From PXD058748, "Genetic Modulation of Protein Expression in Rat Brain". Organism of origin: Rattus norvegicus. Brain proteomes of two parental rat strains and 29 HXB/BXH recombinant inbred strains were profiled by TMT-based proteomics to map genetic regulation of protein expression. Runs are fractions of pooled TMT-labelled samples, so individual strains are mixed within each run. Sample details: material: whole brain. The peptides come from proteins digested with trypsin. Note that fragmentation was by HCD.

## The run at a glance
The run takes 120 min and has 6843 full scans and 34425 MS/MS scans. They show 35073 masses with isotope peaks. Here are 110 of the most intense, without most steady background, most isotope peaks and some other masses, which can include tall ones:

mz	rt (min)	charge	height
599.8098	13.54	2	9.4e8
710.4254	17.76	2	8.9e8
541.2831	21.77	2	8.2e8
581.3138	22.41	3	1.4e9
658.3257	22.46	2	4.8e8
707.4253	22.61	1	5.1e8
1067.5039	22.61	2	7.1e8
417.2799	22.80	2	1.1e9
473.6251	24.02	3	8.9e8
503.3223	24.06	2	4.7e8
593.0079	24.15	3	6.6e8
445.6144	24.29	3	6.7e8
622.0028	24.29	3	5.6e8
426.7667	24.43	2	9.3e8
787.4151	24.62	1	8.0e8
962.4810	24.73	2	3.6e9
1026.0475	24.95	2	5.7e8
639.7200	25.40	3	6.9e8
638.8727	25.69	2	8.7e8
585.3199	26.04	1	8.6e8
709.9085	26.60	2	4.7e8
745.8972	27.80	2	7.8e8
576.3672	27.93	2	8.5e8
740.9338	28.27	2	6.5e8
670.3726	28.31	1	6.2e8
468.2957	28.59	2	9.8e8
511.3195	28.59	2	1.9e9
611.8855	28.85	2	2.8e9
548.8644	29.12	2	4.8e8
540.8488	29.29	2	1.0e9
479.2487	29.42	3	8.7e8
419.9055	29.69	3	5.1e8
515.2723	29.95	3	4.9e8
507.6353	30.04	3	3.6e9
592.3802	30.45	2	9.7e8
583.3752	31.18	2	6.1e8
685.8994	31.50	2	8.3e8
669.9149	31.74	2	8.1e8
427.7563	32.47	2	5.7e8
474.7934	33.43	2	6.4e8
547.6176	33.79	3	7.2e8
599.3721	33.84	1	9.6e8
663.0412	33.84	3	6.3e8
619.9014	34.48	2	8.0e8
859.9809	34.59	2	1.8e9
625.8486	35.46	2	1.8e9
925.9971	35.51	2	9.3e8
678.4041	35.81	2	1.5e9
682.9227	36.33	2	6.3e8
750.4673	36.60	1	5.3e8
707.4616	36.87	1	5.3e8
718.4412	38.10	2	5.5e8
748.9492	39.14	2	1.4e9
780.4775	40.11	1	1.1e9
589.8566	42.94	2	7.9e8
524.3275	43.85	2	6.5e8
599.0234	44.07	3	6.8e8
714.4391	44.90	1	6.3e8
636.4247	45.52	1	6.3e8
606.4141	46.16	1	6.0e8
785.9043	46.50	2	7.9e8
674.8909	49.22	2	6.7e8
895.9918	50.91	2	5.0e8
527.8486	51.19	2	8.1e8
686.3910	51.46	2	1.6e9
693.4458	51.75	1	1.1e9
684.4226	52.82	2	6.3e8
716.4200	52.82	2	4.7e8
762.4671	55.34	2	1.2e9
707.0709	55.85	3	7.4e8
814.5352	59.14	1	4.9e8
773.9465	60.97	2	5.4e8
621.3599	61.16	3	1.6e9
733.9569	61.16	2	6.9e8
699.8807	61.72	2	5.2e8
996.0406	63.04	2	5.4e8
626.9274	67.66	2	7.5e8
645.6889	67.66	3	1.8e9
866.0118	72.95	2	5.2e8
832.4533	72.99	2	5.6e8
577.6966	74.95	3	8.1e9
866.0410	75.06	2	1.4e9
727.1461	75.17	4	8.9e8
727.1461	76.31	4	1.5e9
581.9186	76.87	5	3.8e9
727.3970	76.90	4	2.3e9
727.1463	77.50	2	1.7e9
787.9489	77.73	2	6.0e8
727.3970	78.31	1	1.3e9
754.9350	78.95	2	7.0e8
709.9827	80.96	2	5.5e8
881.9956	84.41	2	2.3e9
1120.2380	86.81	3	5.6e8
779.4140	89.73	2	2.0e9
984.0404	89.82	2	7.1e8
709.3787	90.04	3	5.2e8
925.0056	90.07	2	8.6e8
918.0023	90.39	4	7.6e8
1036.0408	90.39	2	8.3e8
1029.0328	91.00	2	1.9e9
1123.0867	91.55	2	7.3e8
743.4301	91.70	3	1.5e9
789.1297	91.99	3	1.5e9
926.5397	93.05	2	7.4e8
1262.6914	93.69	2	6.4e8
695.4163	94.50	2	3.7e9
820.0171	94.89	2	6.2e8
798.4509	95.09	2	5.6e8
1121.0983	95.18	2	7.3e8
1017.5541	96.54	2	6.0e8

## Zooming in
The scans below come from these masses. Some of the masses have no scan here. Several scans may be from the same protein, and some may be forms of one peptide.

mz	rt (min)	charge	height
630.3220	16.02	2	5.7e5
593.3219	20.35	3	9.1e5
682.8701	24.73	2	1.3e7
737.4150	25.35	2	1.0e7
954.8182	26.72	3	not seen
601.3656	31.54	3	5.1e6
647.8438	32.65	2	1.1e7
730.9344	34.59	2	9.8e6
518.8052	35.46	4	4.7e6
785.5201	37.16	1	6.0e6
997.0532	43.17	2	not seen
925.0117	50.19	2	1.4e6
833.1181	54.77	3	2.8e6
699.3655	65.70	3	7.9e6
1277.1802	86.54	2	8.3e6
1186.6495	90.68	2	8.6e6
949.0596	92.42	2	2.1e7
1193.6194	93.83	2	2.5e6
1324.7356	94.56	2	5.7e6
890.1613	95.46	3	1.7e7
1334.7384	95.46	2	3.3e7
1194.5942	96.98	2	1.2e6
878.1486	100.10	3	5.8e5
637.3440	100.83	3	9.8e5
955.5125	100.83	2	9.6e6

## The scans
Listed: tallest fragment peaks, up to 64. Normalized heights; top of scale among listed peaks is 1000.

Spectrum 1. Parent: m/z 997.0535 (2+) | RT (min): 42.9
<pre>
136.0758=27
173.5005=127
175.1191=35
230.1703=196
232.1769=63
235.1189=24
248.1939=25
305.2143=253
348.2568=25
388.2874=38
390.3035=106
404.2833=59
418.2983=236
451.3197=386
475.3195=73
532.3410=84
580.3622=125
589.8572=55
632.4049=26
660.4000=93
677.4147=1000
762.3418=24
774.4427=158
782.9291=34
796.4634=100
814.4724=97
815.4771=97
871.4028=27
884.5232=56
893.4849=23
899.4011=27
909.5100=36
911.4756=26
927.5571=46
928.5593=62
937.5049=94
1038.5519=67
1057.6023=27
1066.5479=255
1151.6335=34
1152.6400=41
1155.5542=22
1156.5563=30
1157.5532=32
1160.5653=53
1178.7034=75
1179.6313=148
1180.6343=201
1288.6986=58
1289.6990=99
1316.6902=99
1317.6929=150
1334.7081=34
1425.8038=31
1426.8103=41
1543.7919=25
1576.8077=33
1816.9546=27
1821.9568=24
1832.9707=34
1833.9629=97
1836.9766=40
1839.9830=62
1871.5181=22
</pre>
Ranked matches:
  [+304.2071]-LGGQNYELHPEK[+304.2071] (near certain)
From: Cathepsin D (Ctsd, P24268)
Annotation:
immonium Y 136.0758
internal-HP 235.1189
cleaved tag 305.2143
a1 390.3035
b1 418.2983
y1 451.3197
b2 475.3195
b3 532.3410
y2 580.3622
a4 632.4049
b4 660.4000
y3 677.4147
b5 774.4427
y4-H2O 796.4634
y4 814.4724
y4 M+1 815.4771
a6 909.5100
y5 927.5571
b6 937.5049
a7 1038.5519
b7 1066.5479
a8 1151.6335
a8 M+1 1152.6400
b8 1179.6313
b8 M+1 1180.6343
a9 1288.6986
b9 1316.6902
b9 M+1 1317.6929

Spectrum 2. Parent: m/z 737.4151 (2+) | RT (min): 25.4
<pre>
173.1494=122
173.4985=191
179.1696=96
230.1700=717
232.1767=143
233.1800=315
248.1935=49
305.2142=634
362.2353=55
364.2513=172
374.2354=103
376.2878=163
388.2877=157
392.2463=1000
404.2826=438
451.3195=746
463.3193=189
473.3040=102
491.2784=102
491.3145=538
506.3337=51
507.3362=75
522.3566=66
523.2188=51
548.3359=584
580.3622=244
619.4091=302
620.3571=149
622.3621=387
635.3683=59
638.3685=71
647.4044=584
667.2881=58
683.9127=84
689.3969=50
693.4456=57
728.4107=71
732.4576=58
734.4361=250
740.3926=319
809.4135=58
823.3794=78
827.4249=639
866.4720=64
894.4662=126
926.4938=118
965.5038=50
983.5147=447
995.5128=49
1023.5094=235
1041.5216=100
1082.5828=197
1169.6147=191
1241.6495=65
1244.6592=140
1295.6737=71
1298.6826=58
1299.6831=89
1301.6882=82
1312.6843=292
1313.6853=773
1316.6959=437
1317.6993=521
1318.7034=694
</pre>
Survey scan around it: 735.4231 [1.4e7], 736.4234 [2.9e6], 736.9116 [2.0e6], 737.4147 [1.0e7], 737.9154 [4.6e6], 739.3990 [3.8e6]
Ranked matches:
  [+304.2071]-SVGVSC[+57.0215]EK[+304.2071] (near certain)
From: G-protein coupled receptor-associated sorting protein 1 (Gprasp1, Q920R4)
Annotation:
cleaved tag 305.2142
a1 364.2513
b1 392.2463
y1 451.3195
a2 463.3193
b2-H2O 473.3040
b2 491.3145
b3 548.3359
y2 580.3622
a4 619.4091
b4 647.4044
prec-H2O^2 728.4107
b5 734.4361
y3 740.3926
y4-H2O 809.4135
y4 827.4249
a6 866.4720
b6 894.4662
y5 926.4938
y6-H2O 965.5038
y6 983.5147
a7 995.5128
b7 1023.5094
y7 1082.5828

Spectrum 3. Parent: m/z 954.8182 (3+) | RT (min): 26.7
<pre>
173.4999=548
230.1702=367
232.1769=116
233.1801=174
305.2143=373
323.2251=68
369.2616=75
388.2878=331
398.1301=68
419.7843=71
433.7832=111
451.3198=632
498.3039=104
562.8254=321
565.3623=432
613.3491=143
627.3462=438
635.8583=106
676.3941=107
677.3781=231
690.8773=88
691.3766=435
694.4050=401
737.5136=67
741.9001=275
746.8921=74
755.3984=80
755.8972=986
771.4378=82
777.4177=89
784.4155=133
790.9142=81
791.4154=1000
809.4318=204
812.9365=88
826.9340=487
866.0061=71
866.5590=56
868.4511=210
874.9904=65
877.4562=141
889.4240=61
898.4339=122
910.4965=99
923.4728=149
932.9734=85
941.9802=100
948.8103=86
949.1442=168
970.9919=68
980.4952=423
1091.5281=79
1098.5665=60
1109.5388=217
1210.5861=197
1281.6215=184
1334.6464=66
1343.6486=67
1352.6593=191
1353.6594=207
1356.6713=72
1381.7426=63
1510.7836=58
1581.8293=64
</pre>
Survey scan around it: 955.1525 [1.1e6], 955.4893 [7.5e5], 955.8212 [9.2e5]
Ranked matches:
  [+304.2071]-K[+304.2071]EEEEQEAATEGNDENK[+304.2071] (near certain)
From: High mobility group nucleosome-binding domain-containing protein 5 (Hmgn5, B4F777)
Annotation:
cleaved tag 305.2143
b1^2 369.2616
b2^2 433.7832
y1 451.3198
b3^2 498.3039
b4^2 562.8254
y2 565.3623
b5^2 627.3462
y3-H2O 676.3941
y3-NH3 677.3781
b6^2 691.3766
y3 694.4050
b1 737.5136
b7-H2O^2 746.8921
b7^2 755.8972
b8^2 791.4154
y4 809.4318
b9^2 826.9340
b2 866.5590
b10-H2O^2 868.4511
b10^2 877.4562
y5 923.4728
b11-H2O^2 932.9734
b11^2 941.9802
prec-H2O^3 948.8103
prec-NH3^3 949.1442
y6 980.4952
y7-H2O 1091.5281
y7 1109.5388
y8 1210.5861
y9 1281.6215
y10-H2O 1334.6464
y10 1352.6593
y10 M+1 1353.6594
b6 1381.7426
b7 1510.7836
b8 1581.8293

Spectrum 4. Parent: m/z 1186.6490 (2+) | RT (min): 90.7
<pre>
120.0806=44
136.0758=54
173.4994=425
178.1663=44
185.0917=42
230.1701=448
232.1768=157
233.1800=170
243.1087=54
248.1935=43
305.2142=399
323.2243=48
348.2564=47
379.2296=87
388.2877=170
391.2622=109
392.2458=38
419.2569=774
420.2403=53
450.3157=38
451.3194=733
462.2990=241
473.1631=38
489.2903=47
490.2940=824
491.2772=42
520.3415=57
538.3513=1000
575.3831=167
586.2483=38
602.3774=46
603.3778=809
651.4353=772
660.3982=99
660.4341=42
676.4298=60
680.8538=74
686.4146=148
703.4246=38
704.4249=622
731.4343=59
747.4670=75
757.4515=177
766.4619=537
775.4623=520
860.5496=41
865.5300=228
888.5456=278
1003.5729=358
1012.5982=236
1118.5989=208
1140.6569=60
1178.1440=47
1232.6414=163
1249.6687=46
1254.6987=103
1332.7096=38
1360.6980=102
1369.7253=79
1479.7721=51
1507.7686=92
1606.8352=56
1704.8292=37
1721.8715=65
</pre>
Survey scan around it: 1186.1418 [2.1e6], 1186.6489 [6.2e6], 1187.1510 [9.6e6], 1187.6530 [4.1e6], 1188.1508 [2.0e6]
Ranked matches:
  [+304.2071]-NALTALDDNQFVDISK[+304.2071] (near certain)
From: Catenin alpha 3 (Ctnna3, A0A0G2JX81)
Annotation:
immonium F 120.0806
internal-NQ 243.1087
cleaved tag 305.2142
a1 391.2622
b1 419.2569
y1 451.3194
a2 462.2990
internal-DDNQ 473.1631
b2 490.2940
y2-H2O 520.3415
y2 538.3513
a3 575.3831
b3 603.3778
y3 651.4353
a4 676.4298
b4-H2O 686.4146
b4 704.4249
a5 747.4670
b5-H2O 757.4515
y4 766.4619
b5 775.4623
a6 860.5496
y5 865.5300
b6 888.5456
b7 1003.5729
y6 1012.5982
b8 1118.5989
y7 1140.6569
prec-NH3^2 1178.1440
b9 1232.6414
y8 1254.6987
a10 1332.7096
b10 1360.6980
y9 1369.7253
a11 1479.7721
b11 1507.7686
b12 1606.8352
b13-NH3 1704.8292
b13 1721.8715

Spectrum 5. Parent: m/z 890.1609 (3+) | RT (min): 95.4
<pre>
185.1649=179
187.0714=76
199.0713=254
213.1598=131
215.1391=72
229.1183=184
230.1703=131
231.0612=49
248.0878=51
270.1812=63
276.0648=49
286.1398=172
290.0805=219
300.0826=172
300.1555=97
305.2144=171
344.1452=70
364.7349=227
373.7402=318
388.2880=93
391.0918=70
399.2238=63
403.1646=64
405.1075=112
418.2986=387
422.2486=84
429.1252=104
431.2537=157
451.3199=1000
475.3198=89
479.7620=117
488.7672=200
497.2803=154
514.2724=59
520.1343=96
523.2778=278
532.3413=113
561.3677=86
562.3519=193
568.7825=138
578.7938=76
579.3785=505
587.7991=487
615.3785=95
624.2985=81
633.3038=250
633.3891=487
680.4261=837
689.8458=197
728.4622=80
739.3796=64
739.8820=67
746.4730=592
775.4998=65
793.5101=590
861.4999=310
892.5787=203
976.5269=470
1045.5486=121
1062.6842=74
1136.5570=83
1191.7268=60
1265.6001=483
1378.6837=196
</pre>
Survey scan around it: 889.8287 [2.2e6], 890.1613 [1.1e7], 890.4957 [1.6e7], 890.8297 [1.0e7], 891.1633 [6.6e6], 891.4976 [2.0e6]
Ranked matches:
  [+304.2071]-LGGTIDDC[+57.0215]ELVEGLVLTQK[+304.2071] (near certain)
From: T-complex protein 1 subunit delta (Cct4, Q7TPB1)
Annotation:
internal-LV-CO 185.1649
internal-EG 187.0714
internal-LV 213.1598
internal-TI 215.1391
internal-ID 229.1183
internal-DD 231.0612
internal-GLV 270.1812
internal-DC[+57.0215] 276.0648
internal-VEG 286.1398
internal-C[+57.0215]E 290.0805
internal-EGL 300.1555
cleaved tag 305.2144
internal-IDD 344.1452
internal-DDC[+57.0215] 391.0918
internal-LVEG 399.2238
internal-C[+57.0215]EL 403.1646
internal-DC[+57.0215]E 405.1075
b1 418.2986
y1 451.3199
b2 475.3198
internal-DDC[+57.0215]E 520.1343
b3 532.3413
y2-H2O 561.3677
y2-NH3 562.3519
y2 579.3785
b4-H2O 615.3785
b4 633.3891
y3 680.4261
b5-H2O 728.4622
b5 746.4730
y4-H2O 775.4998
y4 793.5101
b6 861.4999
y5 892.5787
b7 976.5269
y7 1062.6842
b8 1136.5570
y8 1191.7268
b9 1265.6001
b10 1378.6837

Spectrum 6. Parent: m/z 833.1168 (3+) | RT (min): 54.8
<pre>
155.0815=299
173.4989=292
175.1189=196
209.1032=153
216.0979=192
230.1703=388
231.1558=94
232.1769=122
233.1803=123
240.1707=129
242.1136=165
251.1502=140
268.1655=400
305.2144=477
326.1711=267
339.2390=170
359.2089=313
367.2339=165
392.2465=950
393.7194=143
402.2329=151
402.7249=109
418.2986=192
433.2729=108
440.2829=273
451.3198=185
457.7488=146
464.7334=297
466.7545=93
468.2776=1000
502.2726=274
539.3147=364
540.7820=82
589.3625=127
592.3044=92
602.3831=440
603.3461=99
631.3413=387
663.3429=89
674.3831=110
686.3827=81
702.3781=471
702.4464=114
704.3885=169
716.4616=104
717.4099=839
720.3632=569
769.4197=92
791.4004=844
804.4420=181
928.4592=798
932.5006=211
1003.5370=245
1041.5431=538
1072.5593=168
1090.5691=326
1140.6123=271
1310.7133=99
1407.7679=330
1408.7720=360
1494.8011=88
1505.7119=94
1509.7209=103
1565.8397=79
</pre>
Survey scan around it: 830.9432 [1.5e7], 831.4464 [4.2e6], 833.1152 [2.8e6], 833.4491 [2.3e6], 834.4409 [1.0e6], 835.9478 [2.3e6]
Ranked matches:
  [+304.2071]-SPLDSQASPGLVLHAGATTSQR (near certain)
From: 3',5'-cyclic-AMP phosphodiesterase 4A (Pde4a, P54748)
Annotation:
internal-PG 155.0815
y1 175.1189
internal-HA 209.1032
internal-SQ 216.0979
internal-SPG 242.1136
internal-LH 251.1502
internal-PGL 268.1655
cleaved tag 305.2144
internal-PLD 326.1711
internal-PGLV 367.2339
b1 392.2465
y9^2 464.7334
y5 592.3044
b3 602.3831
y6 663.3429
y14^2 704.3885
b4 717.4099
y7 720.3632
y8 791.4004
b5 804.4420
y9 928.4592
b6 932.5006
b7 1003.5370
y10 1041.5431
b8-H2O 1072.5593
b8 1090.5691
y11 1140.6123
y13 1310.7133
y14 1407.7679
y14 M+1 1408.7720
y15 1494.8011
y16 1565.8397

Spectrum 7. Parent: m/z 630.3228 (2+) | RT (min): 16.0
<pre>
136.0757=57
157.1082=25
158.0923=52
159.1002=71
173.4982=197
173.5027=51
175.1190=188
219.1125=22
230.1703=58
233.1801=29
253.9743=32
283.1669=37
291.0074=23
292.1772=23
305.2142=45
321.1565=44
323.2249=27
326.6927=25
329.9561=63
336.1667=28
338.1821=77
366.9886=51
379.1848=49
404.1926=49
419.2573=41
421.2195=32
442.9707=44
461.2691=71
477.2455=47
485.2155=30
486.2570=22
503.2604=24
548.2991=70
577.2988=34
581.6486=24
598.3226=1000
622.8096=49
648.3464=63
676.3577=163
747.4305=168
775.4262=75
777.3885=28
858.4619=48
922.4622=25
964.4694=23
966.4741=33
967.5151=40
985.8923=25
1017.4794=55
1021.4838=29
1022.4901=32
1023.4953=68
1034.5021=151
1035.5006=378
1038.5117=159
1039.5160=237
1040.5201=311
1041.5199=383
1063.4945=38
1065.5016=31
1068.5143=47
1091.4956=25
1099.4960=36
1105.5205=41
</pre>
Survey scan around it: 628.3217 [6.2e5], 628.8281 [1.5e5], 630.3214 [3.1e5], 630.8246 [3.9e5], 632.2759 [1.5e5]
Ranked matches:
  [+304.2071]-NEQVM[+15.9949]YR (near certain)
From: Phosphatidylinositol 3,4,5-trisphosphate-dependent Rac exchanger 1 protein (Prex1, A0A8I6GLR6)
Annotation:
immonium Y 136.0757
y1-H2O 157.1082
y1-NH3 158.0923
y1 175.1190
cleaved tag 305.2142
y2-NH3 321.1565
y2 338.1821
b1 419.2573
y3-CH4SO 421.2195
y3 485.2155
b2 548.2991
prec-CH4SO^2 598.3226
y5-CH4SO 648.3464
b3 676.3577
a4 747.4305
b4 775.4262
y6-CH4SO 777.3885
b5-CH4SO 858.4619
b5 922.4622

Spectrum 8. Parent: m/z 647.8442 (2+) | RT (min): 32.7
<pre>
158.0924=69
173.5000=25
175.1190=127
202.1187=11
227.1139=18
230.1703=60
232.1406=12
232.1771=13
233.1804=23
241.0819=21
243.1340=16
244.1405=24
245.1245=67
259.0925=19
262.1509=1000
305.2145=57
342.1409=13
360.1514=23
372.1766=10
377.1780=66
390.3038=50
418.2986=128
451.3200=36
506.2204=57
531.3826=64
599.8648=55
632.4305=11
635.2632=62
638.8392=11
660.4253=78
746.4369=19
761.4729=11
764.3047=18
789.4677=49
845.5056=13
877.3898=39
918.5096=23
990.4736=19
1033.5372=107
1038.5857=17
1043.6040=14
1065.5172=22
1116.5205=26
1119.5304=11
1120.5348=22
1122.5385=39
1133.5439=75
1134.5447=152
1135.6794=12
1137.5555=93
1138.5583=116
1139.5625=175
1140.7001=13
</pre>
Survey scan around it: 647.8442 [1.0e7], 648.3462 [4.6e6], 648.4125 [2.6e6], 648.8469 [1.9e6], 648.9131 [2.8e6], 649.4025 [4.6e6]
Ranked matches:
  [+304.2071]-LLEEEDSR (near certain)
From: Uncharacterized protein RGD1310931_predicted (Ccdc124, A6K9Y9)
Annotation:
y1-NH3 158.0924
y1 175.1190
internal-EE-H2O 241.0819
internal-LE 243.1340
y2-H2O 244.1405
y2-NH3 245.1245
internal-EE 259.0925
y2 262.1509
cleaved tag 305.2145
y3-NH3 360.1514
internal-LEE 372.1766
y3 377.1780
a1 390.3038
b1 418.2986
y4 506.2204
b2 531.3826
a3 632.4305
y5 635.2632
prec-H2O^2 638.8392
b3 660.4253
a4 761.4729
y6 764.3047
b4 789.4677
y7 877.3898
b5 918.5096
b6 1033.5372

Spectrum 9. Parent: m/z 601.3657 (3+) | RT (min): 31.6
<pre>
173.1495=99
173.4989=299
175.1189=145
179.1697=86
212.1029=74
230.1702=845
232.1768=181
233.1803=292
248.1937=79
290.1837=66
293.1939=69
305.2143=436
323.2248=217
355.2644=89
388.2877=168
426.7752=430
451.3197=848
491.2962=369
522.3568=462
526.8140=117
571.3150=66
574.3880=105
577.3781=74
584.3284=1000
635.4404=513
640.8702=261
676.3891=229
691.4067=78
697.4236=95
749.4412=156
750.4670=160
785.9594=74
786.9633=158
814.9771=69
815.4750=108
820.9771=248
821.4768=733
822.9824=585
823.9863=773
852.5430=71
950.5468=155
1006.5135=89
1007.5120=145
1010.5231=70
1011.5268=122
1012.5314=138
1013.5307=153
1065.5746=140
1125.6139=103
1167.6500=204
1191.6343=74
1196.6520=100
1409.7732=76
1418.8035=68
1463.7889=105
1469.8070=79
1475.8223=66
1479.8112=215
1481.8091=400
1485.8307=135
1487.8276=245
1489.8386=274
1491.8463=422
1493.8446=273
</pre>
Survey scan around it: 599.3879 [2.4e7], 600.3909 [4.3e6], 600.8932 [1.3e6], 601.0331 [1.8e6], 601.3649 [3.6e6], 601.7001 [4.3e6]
Ranked matches:
  [+304.2071]-K[+304.2071]DEADLAK[+304.2071] (near certain)
From: ATP-dependent RNA helicase DHX29 (Dhx29, D3ZHW0)
Annotation:
cleaved tag 305.2143
b2^2 426.7752
y1 451.3197
b3^2 491.2962
y2 522.3568
b4^2 526.8140
b5^2 584.3284
y3 635.4404
b6^2 640.8702
b7^2 676.3891
y4 750.4670
b2 852.5430
y6 950.5468
y7 1065.5746
b5 1167.6500

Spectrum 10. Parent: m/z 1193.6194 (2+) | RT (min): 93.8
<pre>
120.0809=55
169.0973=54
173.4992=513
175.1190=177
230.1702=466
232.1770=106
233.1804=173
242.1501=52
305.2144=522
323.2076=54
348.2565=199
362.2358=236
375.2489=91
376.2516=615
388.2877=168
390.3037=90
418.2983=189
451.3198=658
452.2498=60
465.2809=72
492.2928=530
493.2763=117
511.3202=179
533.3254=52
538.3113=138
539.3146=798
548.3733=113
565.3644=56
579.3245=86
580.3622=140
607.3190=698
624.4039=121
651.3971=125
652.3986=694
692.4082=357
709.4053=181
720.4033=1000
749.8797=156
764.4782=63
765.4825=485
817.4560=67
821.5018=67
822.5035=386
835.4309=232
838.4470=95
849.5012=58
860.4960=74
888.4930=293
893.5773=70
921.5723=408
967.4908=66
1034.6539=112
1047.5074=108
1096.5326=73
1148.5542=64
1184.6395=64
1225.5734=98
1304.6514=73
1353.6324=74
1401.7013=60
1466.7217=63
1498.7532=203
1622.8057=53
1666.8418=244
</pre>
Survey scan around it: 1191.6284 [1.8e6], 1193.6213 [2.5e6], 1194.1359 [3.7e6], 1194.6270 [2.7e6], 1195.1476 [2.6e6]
Ranked matches:
  [+304.2071]-GMNLPAPPGVTPDDLDAFVR (near certain)
From: Coiled-coil and C2 domain-containing protein 1B (Cc2d1b, Q5FVK6)
Annotation:
immonium F 120.0809
y1 175.1190
cleaved tag 305.2144
b1 362.2358
internal-PPGVT 452.2498
a2 465.2809
y4 492.2928
b2 493.2763
a3 579.3245
b3 607.3190
a4 692.4082
b4 720.4033
y14^2 749.8797
b5 817.4560
y7 835.4309
a6 860.4960
b6 888.4930
y9 1047.5074
y10 1148.5542
y12 1304.6514
y13 1401.7013
y14 1498.7532
b14 1666.8418
Likely co-fragmented peptide: [+304.2071]-AYILGVLQEEEEEEK[+304.2071], charge 2, m/z 1194.14; its peaks: y1 451.3198, b2 539.3146, y2 580.3622, b3 652.3986, y3 709.4053, b4 765.4825, b5 822.5035, y4 838.4470, b6 921.5723, y5 967.4908, b7 1034.6539, y6 1096.5326, y7 1225.5734, y8 1353.6324, y9 1466.7217, y11 1622.8057

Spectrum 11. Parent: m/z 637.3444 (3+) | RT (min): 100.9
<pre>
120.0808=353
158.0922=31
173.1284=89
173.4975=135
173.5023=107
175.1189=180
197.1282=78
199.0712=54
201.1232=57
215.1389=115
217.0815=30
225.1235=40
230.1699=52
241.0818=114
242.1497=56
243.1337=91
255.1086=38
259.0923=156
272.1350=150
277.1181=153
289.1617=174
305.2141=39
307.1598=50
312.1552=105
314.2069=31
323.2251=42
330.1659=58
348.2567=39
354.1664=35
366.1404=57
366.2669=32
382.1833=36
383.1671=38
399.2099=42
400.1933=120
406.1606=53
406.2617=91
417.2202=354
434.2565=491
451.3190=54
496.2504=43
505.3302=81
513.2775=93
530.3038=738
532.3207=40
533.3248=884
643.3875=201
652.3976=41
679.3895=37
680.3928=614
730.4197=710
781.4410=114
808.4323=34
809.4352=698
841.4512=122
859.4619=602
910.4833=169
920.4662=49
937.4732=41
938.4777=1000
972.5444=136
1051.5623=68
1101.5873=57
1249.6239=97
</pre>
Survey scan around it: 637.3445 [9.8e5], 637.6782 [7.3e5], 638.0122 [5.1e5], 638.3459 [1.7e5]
Ranked matches:
  [+304.2071]-EVFEEIESILQNR (near certain)
From: Secernin 3 (Scrn3, A0A0G2K189)
Annotation:
immonium F 120.0808
y1-NH3 158.0922
internal-SI-CO 173.1284
y1 175.1189
internal-ES-H2O 199.0712
internal-SI 201.1232
internal-EI-CO 215.1389
internal-ES 217.0815
internal-EI-H2O 225.1235
internal-EE-H2O 241.0818
internal-LQ 242.1497
internal-EI 243.1337
internal-EE 259.0923
y2-NH3 272.1350
internal-FE 277.1181
y2 289.1617
cleaved tag 305.2141
internal-IES-H2O 312.1552
internal-SIL 314.2069
internal-IES 330.1659
y3-H2O 399.2099
y3-NH3 400.1933
internal-FEE 406.1606
a1 406.2617
y3 417.2202
b1 434.2565
a2 505.3302
y4-NH3 513.2775
y4 530.3038
b2 533.3248
y5 643.3875
a3 652.3976
b3 680.3928
y6 730.4197
a4 781.4410
b4 809.4352
y7-H2O 841.4512
y7 859.4619
a5 910.4833
b5-H2O 920.4662
b5 938.4777
y8 972.5444
b6 1051.5623
y9 1101.5873
b8-H2O 1249.6239

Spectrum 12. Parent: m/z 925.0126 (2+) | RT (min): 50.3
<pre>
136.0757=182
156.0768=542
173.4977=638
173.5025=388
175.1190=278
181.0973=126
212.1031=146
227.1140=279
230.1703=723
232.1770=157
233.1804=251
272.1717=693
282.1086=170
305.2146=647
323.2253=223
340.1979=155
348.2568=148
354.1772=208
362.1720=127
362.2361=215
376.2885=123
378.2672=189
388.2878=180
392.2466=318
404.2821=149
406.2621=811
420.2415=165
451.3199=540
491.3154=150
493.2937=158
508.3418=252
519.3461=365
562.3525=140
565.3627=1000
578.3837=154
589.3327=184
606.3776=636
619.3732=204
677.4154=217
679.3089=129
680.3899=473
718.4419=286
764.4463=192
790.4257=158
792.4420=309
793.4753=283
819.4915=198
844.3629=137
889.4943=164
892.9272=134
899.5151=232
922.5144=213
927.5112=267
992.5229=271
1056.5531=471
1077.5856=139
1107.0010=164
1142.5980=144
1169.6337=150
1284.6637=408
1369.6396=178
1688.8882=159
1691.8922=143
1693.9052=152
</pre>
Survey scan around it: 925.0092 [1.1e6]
Ranked matches:
  [+304.2071]-TLSTGYEIDGGK[+304.2071] (near certain)
From: DmX-like protein 1 (Dmxl1, A0A8I5ZU67)
Annotation:
immonium Y 136.0757
cleaved tag 305.2146
a1 378.2672
b1 406.2621
y1 451.3199
y2-NH3 491.3154
y2 508.3418
b2 519.3461
y3 565.3627
a3 578.3837
b3 606.3776
y4 680.3899
b5 764.4463
y5 793.4753
a6 899.5151
y6 922.5144
b6 927.5112
b7 1056.5531
y8 1142.5980
b8 1169.6337
b9 1284.6637

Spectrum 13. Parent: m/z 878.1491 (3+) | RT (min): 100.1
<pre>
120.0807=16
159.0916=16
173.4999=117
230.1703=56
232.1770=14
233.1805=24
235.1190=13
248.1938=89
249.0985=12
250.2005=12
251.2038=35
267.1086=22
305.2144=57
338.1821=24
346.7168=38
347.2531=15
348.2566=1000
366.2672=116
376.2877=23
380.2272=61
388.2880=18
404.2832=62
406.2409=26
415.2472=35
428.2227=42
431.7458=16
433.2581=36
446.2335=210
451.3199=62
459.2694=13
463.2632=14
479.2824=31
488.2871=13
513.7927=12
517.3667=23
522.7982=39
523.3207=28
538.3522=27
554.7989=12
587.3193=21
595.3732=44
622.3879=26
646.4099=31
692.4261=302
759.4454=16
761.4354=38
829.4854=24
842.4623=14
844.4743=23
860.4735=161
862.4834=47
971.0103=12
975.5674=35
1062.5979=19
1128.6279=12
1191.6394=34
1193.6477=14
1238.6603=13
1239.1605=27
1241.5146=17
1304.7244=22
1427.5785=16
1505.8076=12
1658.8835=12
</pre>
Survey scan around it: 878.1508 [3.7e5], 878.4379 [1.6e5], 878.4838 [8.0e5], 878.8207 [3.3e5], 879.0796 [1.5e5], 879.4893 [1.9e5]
Ranked matches:
  [+304.2071]-VLEDTLSELAEGLEHPGSK[+304.2071] (near certain)
From: Calcineurin-binding protein cabin-1 (Cabin1, O88480)
Annotation:
cleaved tag 305.2144
y4^2 346.7168
a1 376.2877
b1 404.2832
y5-H2O^2 406.2409
y5^2 415.2472
y1 451.3199
b2 517.3667
y2 538.3522
y3 595.3732
b3 646.4099
y4 692.4261
b4 761.4354
y5 829.4854
b5-H2O 844.4743
b5 862.4834
b15^2 971.0103
b6 975.5674
b7 1062.5979
y8 1128.6279
b8 1191.6394
b9 1304.7244

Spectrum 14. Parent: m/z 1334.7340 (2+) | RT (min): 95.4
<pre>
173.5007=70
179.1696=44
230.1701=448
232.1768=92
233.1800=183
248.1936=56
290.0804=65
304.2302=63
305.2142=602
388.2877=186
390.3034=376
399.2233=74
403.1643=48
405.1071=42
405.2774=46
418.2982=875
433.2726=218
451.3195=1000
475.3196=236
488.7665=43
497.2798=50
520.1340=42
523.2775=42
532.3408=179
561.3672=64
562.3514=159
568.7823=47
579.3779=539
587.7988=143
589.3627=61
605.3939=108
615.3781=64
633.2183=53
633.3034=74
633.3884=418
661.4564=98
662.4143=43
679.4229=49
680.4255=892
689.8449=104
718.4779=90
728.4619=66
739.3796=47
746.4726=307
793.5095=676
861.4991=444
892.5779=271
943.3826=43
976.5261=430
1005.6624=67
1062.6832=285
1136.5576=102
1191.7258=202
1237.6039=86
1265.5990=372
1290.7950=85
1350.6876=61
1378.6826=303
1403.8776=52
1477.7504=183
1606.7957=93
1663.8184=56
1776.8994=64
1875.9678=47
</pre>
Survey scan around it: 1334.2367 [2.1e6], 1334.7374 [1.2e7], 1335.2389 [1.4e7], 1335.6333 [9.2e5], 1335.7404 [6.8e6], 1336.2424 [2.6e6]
Same neutral mass as scan 5, in a different charge state and at about the same time. Shared peaks include scan 5's b10, y1, y2, y3, y4, y5, y7 and y8.
Ranked matches:
  [+304.2071]-LGGTIDDC[+57.0215]ELVEGLVLTQK[+304.2071] (near certain)
From: T-complex protein 1 subunit delta (Cct4, Q7TPB1)
Annotation:
internal-C[+57.0215]E 290.0804
cleaved tag 305.2142
a1 390.3034
internal-LVEG 399.2233
internal-C[+57.0215]EL 403.1643
internal-DC[+57.0215]E 405.1071
b1 418.2982
y1 451.3195
b2 475.3196
internal-DDC[+57.0215]E 520.1340
b3 532.3408
y2-H2O 561.3672
y2-NH3 562.3514
y2 579.3779
a4 605.3939
b4-H2O 615.3781
b4 633.3884
y3-H2O 662.4143
y3 680.4255
a5 718.4779
b5-H2O 728.4619
b5 746.4726
y4 793.5095
b6 861.4991
y5 892.5779
b7 976.5261
y6 1005.6624
y7 1062.6832
b8 1136.5576
y8 1191.7258
a9 1237.6039
b9 1265.5990
y9 1290.7950
a10 1350.6876
b10 1378.6826
y10 1403.8776
b11 1477.7504
b12 1606.7957
b13 1663.8184
b14 1776.8994
b15 1875.9678

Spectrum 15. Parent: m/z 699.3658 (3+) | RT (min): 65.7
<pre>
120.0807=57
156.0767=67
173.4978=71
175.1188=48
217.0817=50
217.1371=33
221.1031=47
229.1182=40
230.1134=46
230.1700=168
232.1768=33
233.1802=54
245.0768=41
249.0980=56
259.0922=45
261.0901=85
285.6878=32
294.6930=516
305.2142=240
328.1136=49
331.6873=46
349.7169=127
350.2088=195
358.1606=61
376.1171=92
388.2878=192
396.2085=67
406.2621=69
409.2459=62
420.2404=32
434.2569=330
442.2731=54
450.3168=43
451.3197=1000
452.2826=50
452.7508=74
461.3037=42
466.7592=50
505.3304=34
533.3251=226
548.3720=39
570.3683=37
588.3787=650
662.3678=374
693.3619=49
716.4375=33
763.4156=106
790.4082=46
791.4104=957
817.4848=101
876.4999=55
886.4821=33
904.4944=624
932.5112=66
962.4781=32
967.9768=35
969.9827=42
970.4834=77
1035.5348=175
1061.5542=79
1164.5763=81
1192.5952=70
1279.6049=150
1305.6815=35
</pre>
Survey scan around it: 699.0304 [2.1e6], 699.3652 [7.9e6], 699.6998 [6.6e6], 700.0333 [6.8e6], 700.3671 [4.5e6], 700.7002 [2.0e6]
Ranked matches:
  [+304.2071]-EVEELMEDTQHK[+304.2071] (near certain)
From: Dickkopf WNT signaling pathway inhibitor 3 (Dkk3, A0ABK0L6Y5)
Annotation:
internal-DT 217.0817
internal-VE 229.1182
internal-TQ 230.1134
internal-ED 245.0768
internal-EE 259.0922
internal-ME 261.0901
y2^2 294.6930
cleaved tag 305.2142
y3-NH3^2 350.2088
internal-VEE 358.1606
internal-MED 376.1171
a1 406.2621
y4^2 409.2459
b1 434.2569
y1 451.3197
y5^2 466.7592
a2 505.3304
b2 533.3251
y2-H2O 570.3683
y2 588.3787
b3 662.3678
prec-H2O^3 693.3619
y3 716.4375
a4 763.4156
b4 791.4104
y4 817.4848
a5 876.4999
b5-H2O 886.4821
b5 904.4944
y5 932.5112
b6 1035.5348
y6 1061.5542
b7 1164.5763
y7 1192.5952
b8 1279.6049
y8 1305.6815

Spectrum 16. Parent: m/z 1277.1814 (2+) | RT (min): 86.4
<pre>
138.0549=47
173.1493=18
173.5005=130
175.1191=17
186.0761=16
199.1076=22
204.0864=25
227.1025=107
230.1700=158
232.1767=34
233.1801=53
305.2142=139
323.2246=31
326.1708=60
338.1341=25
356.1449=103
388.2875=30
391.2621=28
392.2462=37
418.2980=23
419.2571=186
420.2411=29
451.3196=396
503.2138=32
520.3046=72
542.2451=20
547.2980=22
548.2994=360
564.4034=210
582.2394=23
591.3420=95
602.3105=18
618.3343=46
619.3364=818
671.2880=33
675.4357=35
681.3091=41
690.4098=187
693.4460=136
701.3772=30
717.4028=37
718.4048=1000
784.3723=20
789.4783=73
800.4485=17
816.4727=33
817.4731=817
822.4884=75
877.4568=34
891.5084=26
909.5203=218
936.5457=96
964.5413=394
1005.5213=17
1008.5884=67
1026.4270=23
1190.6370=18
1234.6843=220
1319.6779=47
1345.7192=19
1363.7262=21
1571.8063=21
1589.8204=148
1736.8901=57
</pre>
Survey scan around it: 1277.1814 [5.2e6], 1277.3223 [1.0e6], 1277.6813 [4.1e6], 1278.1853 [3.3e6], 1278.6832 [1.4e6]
Ranked matches:
  [+304.2071]-NEAVVFPEEPEVSEELK[+304.2071] (near certain)
From: Calcium/calmodulin-dependent protein kinase kinase 1 (Camkk1, P97756)
Annotation:
internal-PE-CO 199.1076
internal-PE 227.1025
cleaved tag 305.2142
internal-PEV 326.1708
internal-PEE-H2O 338.1341
internal-PEE 356.1449
a1 391.2621
b1 419.2571
y1 451.3196
internal-FPEE 503.2138
a2 520.3046
internal-PEVSE 542.2451
b2 548.2994
y2 564.4034
internal-PEEPE 582.2394
a3 591.3420
b3-NH3 602.3105
b3 619.3364
internal-PEVSEE 671.2880
y3-H2O 675.4357
internal-PEEPEV 681.3091
a4 690.4098
y3 693.4460
b4-NH3 701.3772
b4 718.4048
a5 789.4783
b5-NH3 800.4485
b5 817.4731
y4 822.4884
y5-H2O 891.5084
y5 909.5203
a6 936.5457
b6 964.5413
y6 1008.5884
b8 1190.6370
y8 1234.6843
b9 1319.6779
y9-H2O 1345.7192
y9 1363.7262
y11-H2O 1571.8063
y11 1589.8204
y12 1736.8901

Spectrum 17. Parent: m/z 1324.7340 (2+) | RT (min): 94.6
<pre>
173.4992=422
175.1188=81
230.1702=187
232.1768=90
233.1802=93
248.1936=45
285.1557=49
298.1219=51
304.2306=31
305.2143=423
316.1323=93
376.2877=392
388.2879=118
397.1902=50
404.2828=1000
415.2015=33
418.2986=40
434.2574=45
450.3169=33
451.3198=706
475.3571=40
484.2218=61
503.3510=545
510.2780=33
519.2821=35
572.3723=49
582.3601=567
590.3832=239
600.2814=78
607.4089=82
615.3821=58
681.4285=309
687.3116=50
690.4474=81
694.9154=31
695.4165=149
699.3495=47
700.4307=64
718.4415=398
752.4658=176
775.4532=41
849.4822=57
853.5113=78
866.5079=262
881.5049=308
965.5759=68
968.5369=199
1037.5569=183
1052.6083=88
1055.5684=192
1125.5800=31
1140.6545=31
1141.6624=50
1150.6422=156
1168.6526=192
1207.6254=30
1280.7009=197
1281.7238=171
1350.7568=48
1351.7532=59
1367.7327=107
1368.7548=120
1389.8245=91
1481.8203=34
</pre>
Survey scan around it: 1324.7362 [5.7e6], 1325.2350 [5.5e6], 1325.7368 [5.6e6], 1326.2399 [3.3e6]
Ranked matches:
  [+304.2071]-VVSQYSSLLSPMSVNAVMK[+304.2071] (near certain)
From: T-complex protein 1 subunit delta (Cct4, Q7TPB1)
Annotation:
internal-VNA 285.1557
internal-SPM-H2O 298.1219
cleaved tag 305.2143
internal-SPM 316.1323
a1 376.2877
b1 404.2828
internal-PMSV 415.2015
y1 451.3198
a2 475.3571
b2 503.3510
b3-H2O 572.3723
y2 582.3601
b3 590.3832
internal-PMSVNA 600.2814
y3 681.4285
a4 690.4474
b4-H2O 700.4307
b4 718.4415
y4 752.4658
y5-NH3 849.4822
a5 853.5113
y5 866.5079
b5 881.5049
y6 965.5759
b6 968.5369
b7-H2O 1037.5569
y7 1052.6083
b7 1055.5684
a8 1140.6545
b8-H2O 1150.6422
b8 1168.6526
y9 1280.7009
b10-H2O 1350.7568
b10-NH3 1351.7532
y10 1367.7327

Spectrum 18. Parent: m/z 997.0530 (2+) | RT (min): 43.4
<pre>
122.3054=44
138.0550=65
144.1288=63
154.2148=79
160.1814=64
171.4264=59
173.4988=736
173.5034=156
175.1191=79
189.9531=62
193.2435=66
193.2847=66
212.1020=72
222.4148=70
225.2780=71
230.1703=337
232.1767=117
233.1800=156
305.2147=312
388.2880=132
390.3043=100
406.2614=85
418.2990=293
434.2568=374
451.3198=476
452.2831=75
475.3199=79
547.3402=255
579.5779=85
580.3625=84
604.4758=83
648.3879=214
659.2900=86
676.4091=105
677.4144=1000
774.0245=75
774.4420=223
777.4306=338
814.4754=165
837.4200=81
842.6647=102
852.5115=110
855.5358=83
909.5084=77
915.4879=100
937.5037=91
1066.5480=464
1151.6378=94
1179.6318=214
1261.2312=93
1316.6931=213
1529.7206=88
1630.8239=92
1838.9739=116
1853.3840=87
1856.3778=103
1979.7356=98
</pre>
Same precursor as scan 1 and at about the same time. The peaks in common include that scan's b6, b7, b8, b9, y1, y2, y3 and y4.
Ranked matches:
  [+304.2071]-LGGQNYELHPEK[+304.2071] (near certain)
From: Cathepsin D (Ctsd, P24268)
Annotation:
cleaved tag 305.2147
a1 390.3043
b1 418.2990
y1 451.3198
b2 475.3199
y2 580.3625
y3 677.4144
b5 774.4420
y4 814.4754
a6 909.5084
b6 937.5037
b7 1066.5480
a8 1151.6378
b8 1179.6318
b9 1316.6931

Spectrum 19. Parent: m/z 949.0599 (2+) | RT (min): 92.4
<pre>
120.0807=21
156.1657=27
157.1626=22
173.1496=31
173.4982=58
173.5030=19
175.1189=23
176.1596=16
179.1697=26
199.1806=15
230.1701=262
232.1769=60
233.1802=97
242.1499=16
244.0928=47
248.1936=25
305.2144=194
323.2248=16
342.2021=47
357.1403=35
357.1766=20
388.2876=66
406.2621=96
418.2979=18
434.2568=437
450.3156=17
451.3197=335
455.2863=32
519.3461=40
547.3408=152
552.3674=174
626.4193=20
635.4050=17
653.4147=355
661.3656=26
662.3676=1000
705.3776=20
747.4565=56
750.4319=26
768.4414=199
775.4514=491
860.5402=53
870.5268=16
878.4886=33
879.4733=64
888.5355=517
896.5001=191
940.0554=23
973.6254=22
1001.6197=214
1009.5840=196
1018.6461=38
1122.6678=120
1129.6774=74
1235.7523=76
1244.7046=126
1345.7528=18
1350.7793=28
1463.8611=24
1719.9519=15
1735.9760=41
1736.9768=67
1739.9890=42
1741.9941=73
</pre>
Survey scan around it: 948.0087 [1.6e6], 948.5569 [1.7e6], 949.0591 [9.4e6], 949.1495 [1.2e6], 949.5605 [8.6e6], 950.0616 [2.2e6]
Ranked matches:
  [+304.2071]-ELDILLQDTTK[+304.2071] (near certain)
From: Charged multivesicular body protein 7 (Chmp7, D4A7H9)
Annotation:
internal-LQ 242.1499
internal-QD 244.0928
cleaved tag 305.2144
internal-LDI 342.2021
internal-LQD 357.1766
a1 406.2621
b1 434.2568
y1 451.3197
internal-LDIL 455.2863
a2 519.3461
b2 547.3408
y2 552.3674
y3-H2O 635.4050
y3 653.4147
b3 662.3676
a4 747.4565
y4-H2O 750.4319
y4 768.4414
b4 775.4514
a5 860.5402
b5-H2O 870.5268
y5-H2O 878.4886
y5-NH3 879.4733
b5 888.5355
y5 896.5001
prec-H2O^2 940.0554
a6 973.6254
b6 1001.6197
y6 1009.5840
y7 1122.6678
b7 1129.6774
y8 1235.7523
b8 1244.7046
b9 1345.7528
y9 1350.7793
y10 1463.8611

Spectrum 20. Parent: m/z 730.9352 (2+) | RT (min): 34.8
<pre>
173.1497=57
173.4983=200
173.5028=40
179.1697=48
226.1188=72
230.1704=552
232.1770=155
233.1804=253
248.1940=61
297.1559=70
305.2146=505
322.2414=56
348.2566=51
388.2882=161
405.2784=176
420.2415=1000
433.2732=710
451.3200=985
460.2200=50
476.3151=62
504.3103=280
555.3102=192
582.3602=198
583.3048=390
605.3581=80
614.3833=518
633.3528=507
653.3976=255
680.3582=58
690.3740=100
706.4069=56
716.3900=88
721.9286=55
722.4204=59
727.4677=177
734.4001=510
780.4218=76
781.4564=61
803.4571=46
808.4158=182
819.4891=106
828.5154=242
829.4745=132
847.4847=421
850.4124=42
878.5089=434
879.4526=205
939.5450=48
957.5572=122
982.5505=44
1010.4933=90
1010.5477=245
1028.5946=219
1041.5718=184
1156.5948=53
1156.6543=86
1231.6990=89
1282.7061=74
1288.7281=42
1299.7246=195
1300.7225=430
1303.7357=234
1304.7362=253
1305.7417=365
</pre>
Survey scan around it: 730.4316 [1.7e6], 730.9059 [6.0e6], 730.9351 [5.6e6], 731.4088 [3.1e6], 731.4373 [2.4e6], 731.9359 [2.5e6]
Ranked matches:
  [+304.2071]-QAETLYK[+304.2071] (near certain)
From: Kinesin light chain 1 (Klc1, P37285)
Annotation:
cleaved tag 305.2146
a1 405.2784
b1 433.2732
y1 451.3200
a2 476.3151
b2 504.3103
a3 605.3581
y2 614.3833
b3 633.3528
a4 706.4069
b4-H2O 716.3900
prec-H2O^2 721.9286
prec-NH3^2 722.4204
y3 727.4677
b4 734.4001
a5 819.4891
y4 828.5154
b5-H2O 829.4745
b5 847.4847
y5-H2O 939.5450
y5 957.5572
a6 982.5505
b6 1010.5477
y6 1028.5946

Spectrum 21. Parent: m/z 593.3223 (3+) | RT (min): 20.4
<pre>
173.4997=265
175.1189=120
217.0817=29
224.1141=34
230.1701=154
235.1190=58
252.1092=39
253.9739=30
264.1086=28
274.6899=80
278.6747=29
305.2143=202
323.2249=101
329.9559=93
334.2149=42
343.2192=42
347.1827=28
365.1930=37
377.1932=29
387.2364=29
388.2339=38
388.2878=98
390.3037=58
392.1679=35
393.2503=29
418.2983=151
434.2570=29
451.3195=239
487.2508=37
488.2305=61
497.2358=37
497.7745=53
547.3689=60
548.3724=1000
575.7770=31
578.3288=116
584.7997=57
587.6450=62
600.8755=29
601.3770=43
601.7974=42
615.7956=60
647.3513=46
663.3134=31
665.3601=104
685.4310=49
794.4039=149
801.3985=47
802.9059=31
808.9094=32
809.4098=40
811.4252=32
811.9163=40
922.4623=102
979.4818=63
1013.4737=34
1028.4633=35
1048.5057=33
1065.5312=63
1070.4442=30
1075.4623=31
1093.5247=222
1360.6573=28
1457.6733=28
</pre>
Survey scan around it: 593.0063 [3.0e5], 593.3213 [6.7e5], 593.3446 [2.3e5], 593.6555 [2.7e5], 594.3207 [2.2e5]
Ranked matches:
  [+304.2071]-LC[+57.0215]SEQGNHPK[+304.2071] (near certain)
From: Myosin-11 (Fragments) (Myh11, Q63862)
Annotation:
internal-SE 217.0817
internal-NH-CO 224.1141
internal-HP 235.1190
internal-NH 252.1092
y2^2 274.6899
cleaved tag 305.2143
y3^2 343.2192
a1 390.3037
b1 418.2983
y1 451.3195
y2 548.3724
b2 578.3288
prec-NH3^3 587.6450
b8^2 615.7956
b3-H2O 647.3513
b3 665.3601
y3 685.4310
b4 794.4039
b5 922.4623
b6 979.4818
a7 1065.5312
b7 1093.5247
y9 1360.6573

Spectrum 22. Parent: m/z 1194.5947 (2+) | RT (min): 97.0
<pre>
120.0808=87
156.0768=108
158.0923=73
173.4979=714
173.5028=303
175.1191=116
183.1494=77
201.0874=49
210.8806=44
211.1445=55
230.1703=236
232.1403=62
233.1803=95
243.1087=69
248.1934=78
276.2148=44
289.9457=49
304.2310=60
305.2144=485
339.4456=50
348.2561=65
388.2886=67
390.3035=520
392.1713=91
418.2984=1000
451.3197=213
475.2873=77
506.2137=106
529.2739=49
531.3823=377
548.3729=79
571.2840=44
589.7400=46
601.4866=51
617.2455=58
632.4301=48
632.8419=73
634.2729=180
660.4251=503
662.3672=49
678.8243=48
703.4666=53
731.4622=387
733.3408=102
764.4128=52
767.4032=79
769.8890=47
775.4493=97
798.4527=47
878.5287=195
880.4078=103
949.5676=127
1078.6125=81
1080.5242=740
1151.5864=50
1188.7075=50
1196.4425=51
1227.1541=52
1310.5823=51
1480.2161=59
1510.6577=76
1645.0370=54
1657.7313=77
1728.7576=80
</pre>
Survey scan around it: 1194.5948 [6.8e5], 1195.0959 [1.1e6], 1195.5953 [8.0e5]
Ranked matches:
  [+304.2071]-ILEAFAEDDSLFVQNC[+57.0215]GR (near certain)
From: Phosphatidylinositol 3,4,5-trisphosphate-dependent Rac exchanger 1 protein (Prex1, A0A8I6GLR6)
Annotation:
immonium F 120.0808
y1-NH3 158.0923
y1 175.1191
internal-EA 201.0874
y2 232.1403
internal-QN 243.1087
cleaved tag 305.2144
a1 390.3035
y3 392.1713
b1 418.2984
y4 506.2137
b2 531.3823
y5-NH3 617.2455
a3 632.4301
y5 634.2729
b3 660.4251
a4 703.4666
b4 731.4622
y6 733.3408
b5 878.5287
y7 880.4078
b6 949.5676
b7 1078.6125
y9 1080.5242
y11 1310.5823
y13 1510.6577
y14 1657.7313
y15 1728.7576

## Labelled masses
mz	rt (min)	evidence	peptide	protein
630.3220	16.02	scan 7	[+304.2071]-NEQVM[+15.9949]YR	Prex1
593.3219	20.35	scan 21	[+304.2071]-LC[+57.0215]SEQGNHPK[+304.2071]	Myh11
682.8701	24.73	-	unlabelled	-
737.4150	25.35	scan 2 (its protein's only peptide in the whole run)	[+304.2071]-SVGVSC[+57.0215]EK[+304.2071]	Gprasp1 (rests on one peptide)
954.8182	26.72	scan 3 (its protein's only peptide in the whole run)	[+304.2071]-K[+304.2071]EEEEQEAATEGNDENK[+304.2071]	Hmgn5 (rests on one peptide)
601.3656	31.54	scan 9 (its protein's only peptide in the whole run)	[+304.2071]-K[+304.2071]DEADLAK[+304.2071]	Dhx29 (rests on one peptide)
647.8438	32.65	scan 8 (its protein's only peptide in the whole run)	[+304.2071]-LLEEEDSR	Ccdc124 (rests on one peptide)
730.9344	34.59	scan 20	[+304.2071]-QAETLYK[+304.2071]	Klc1
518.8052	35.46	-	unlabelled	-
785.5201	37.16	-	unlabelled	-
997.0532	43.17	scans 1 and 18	[+304.2071]-LGGQNYELHPEK[+304.2071]	Ctsd
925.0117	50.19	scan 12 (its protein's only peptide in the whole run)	[+304.2071]-TLSTGYEIDGGK[+304.2071]	Dmxl1 (rests on one peptide)
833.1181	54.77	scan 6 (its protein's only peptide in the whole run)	[+304.2071]-SPLDSQASPGLVLHAGATTSQR	Pde4a (rests on one peptide)
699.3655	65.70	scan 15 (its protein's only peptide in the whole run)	[+304.2071]-EVEELMEDTQHK[+304.2071]	Dkk3 (rests on one peptide)
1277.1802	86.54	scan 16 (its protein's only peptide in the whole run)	[+304.2071]-NEAVVFPEEPEVSEELK[+304.2071]	Camkk1 (rests on one peptide)
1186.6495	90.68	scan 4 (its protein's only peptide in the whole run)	[+304.2071]-NALTALDDNQFVDISK[+304.2071]	Ctnna3 (rests on one peptide)
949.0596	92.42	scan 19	[+304.2071]-ELDILLQDTTK[+304.2071]	Chmp7
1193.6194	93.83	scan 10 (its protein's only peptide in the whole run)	[+304.2071]-GMNLPAPPGVTPDDLDAFVR	Cc2d1b (rests on one peptide)
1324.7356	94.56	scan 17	[+304.2071]-VVSQYSSLLSPMSVNAVMK[+304.2071]	Cct4
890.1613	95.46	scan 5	[+304.2071]-LGGTIDDC[+57.0215]ELVEGLVLTQK[+304.2071]	Cct4
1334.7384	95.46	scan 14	[+304.2071]-LGGTIDDC[+57.0215]ELVEGLVLTQK[+304.2071]	Cct4
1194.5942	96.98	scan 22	[+304.2071]-ILEAFAEDDSLFVQNC[+57.0215]GR	Prex1
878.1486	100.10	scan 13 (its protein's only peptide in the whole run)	[+304.2071]-VLEDTLSELAEGLEHPGSK[+304.2071]	Cabin1 (rests on one peptide)
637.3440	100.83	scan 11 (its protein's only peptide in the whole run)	[+304.2071]-EVFEEIESILQNR	Scrn3 (rests on one peptide)
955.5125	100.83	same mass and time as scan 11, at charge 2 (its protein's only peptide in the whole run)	[+304.2071]-EVFEEIESILQNR	Scrn3 (rests on one peptide)

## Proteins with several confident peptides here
- Scans 5, 14 and 17: 2 peptides of T-complex protein 1 subunit delta (Cct4, Q7TPB1). These scans cover residues 175-193 and 214-232 of its 539 residues.
- Scans 7 and 22: 2 peptides of Phosphatidylinositol 3,4,5-trisphosphate-dependent Rac exchanger 1 protein (Prex1, A0A8I6GLR6). These scans cover residues 482-488 and 873-890 of its 1646 residues.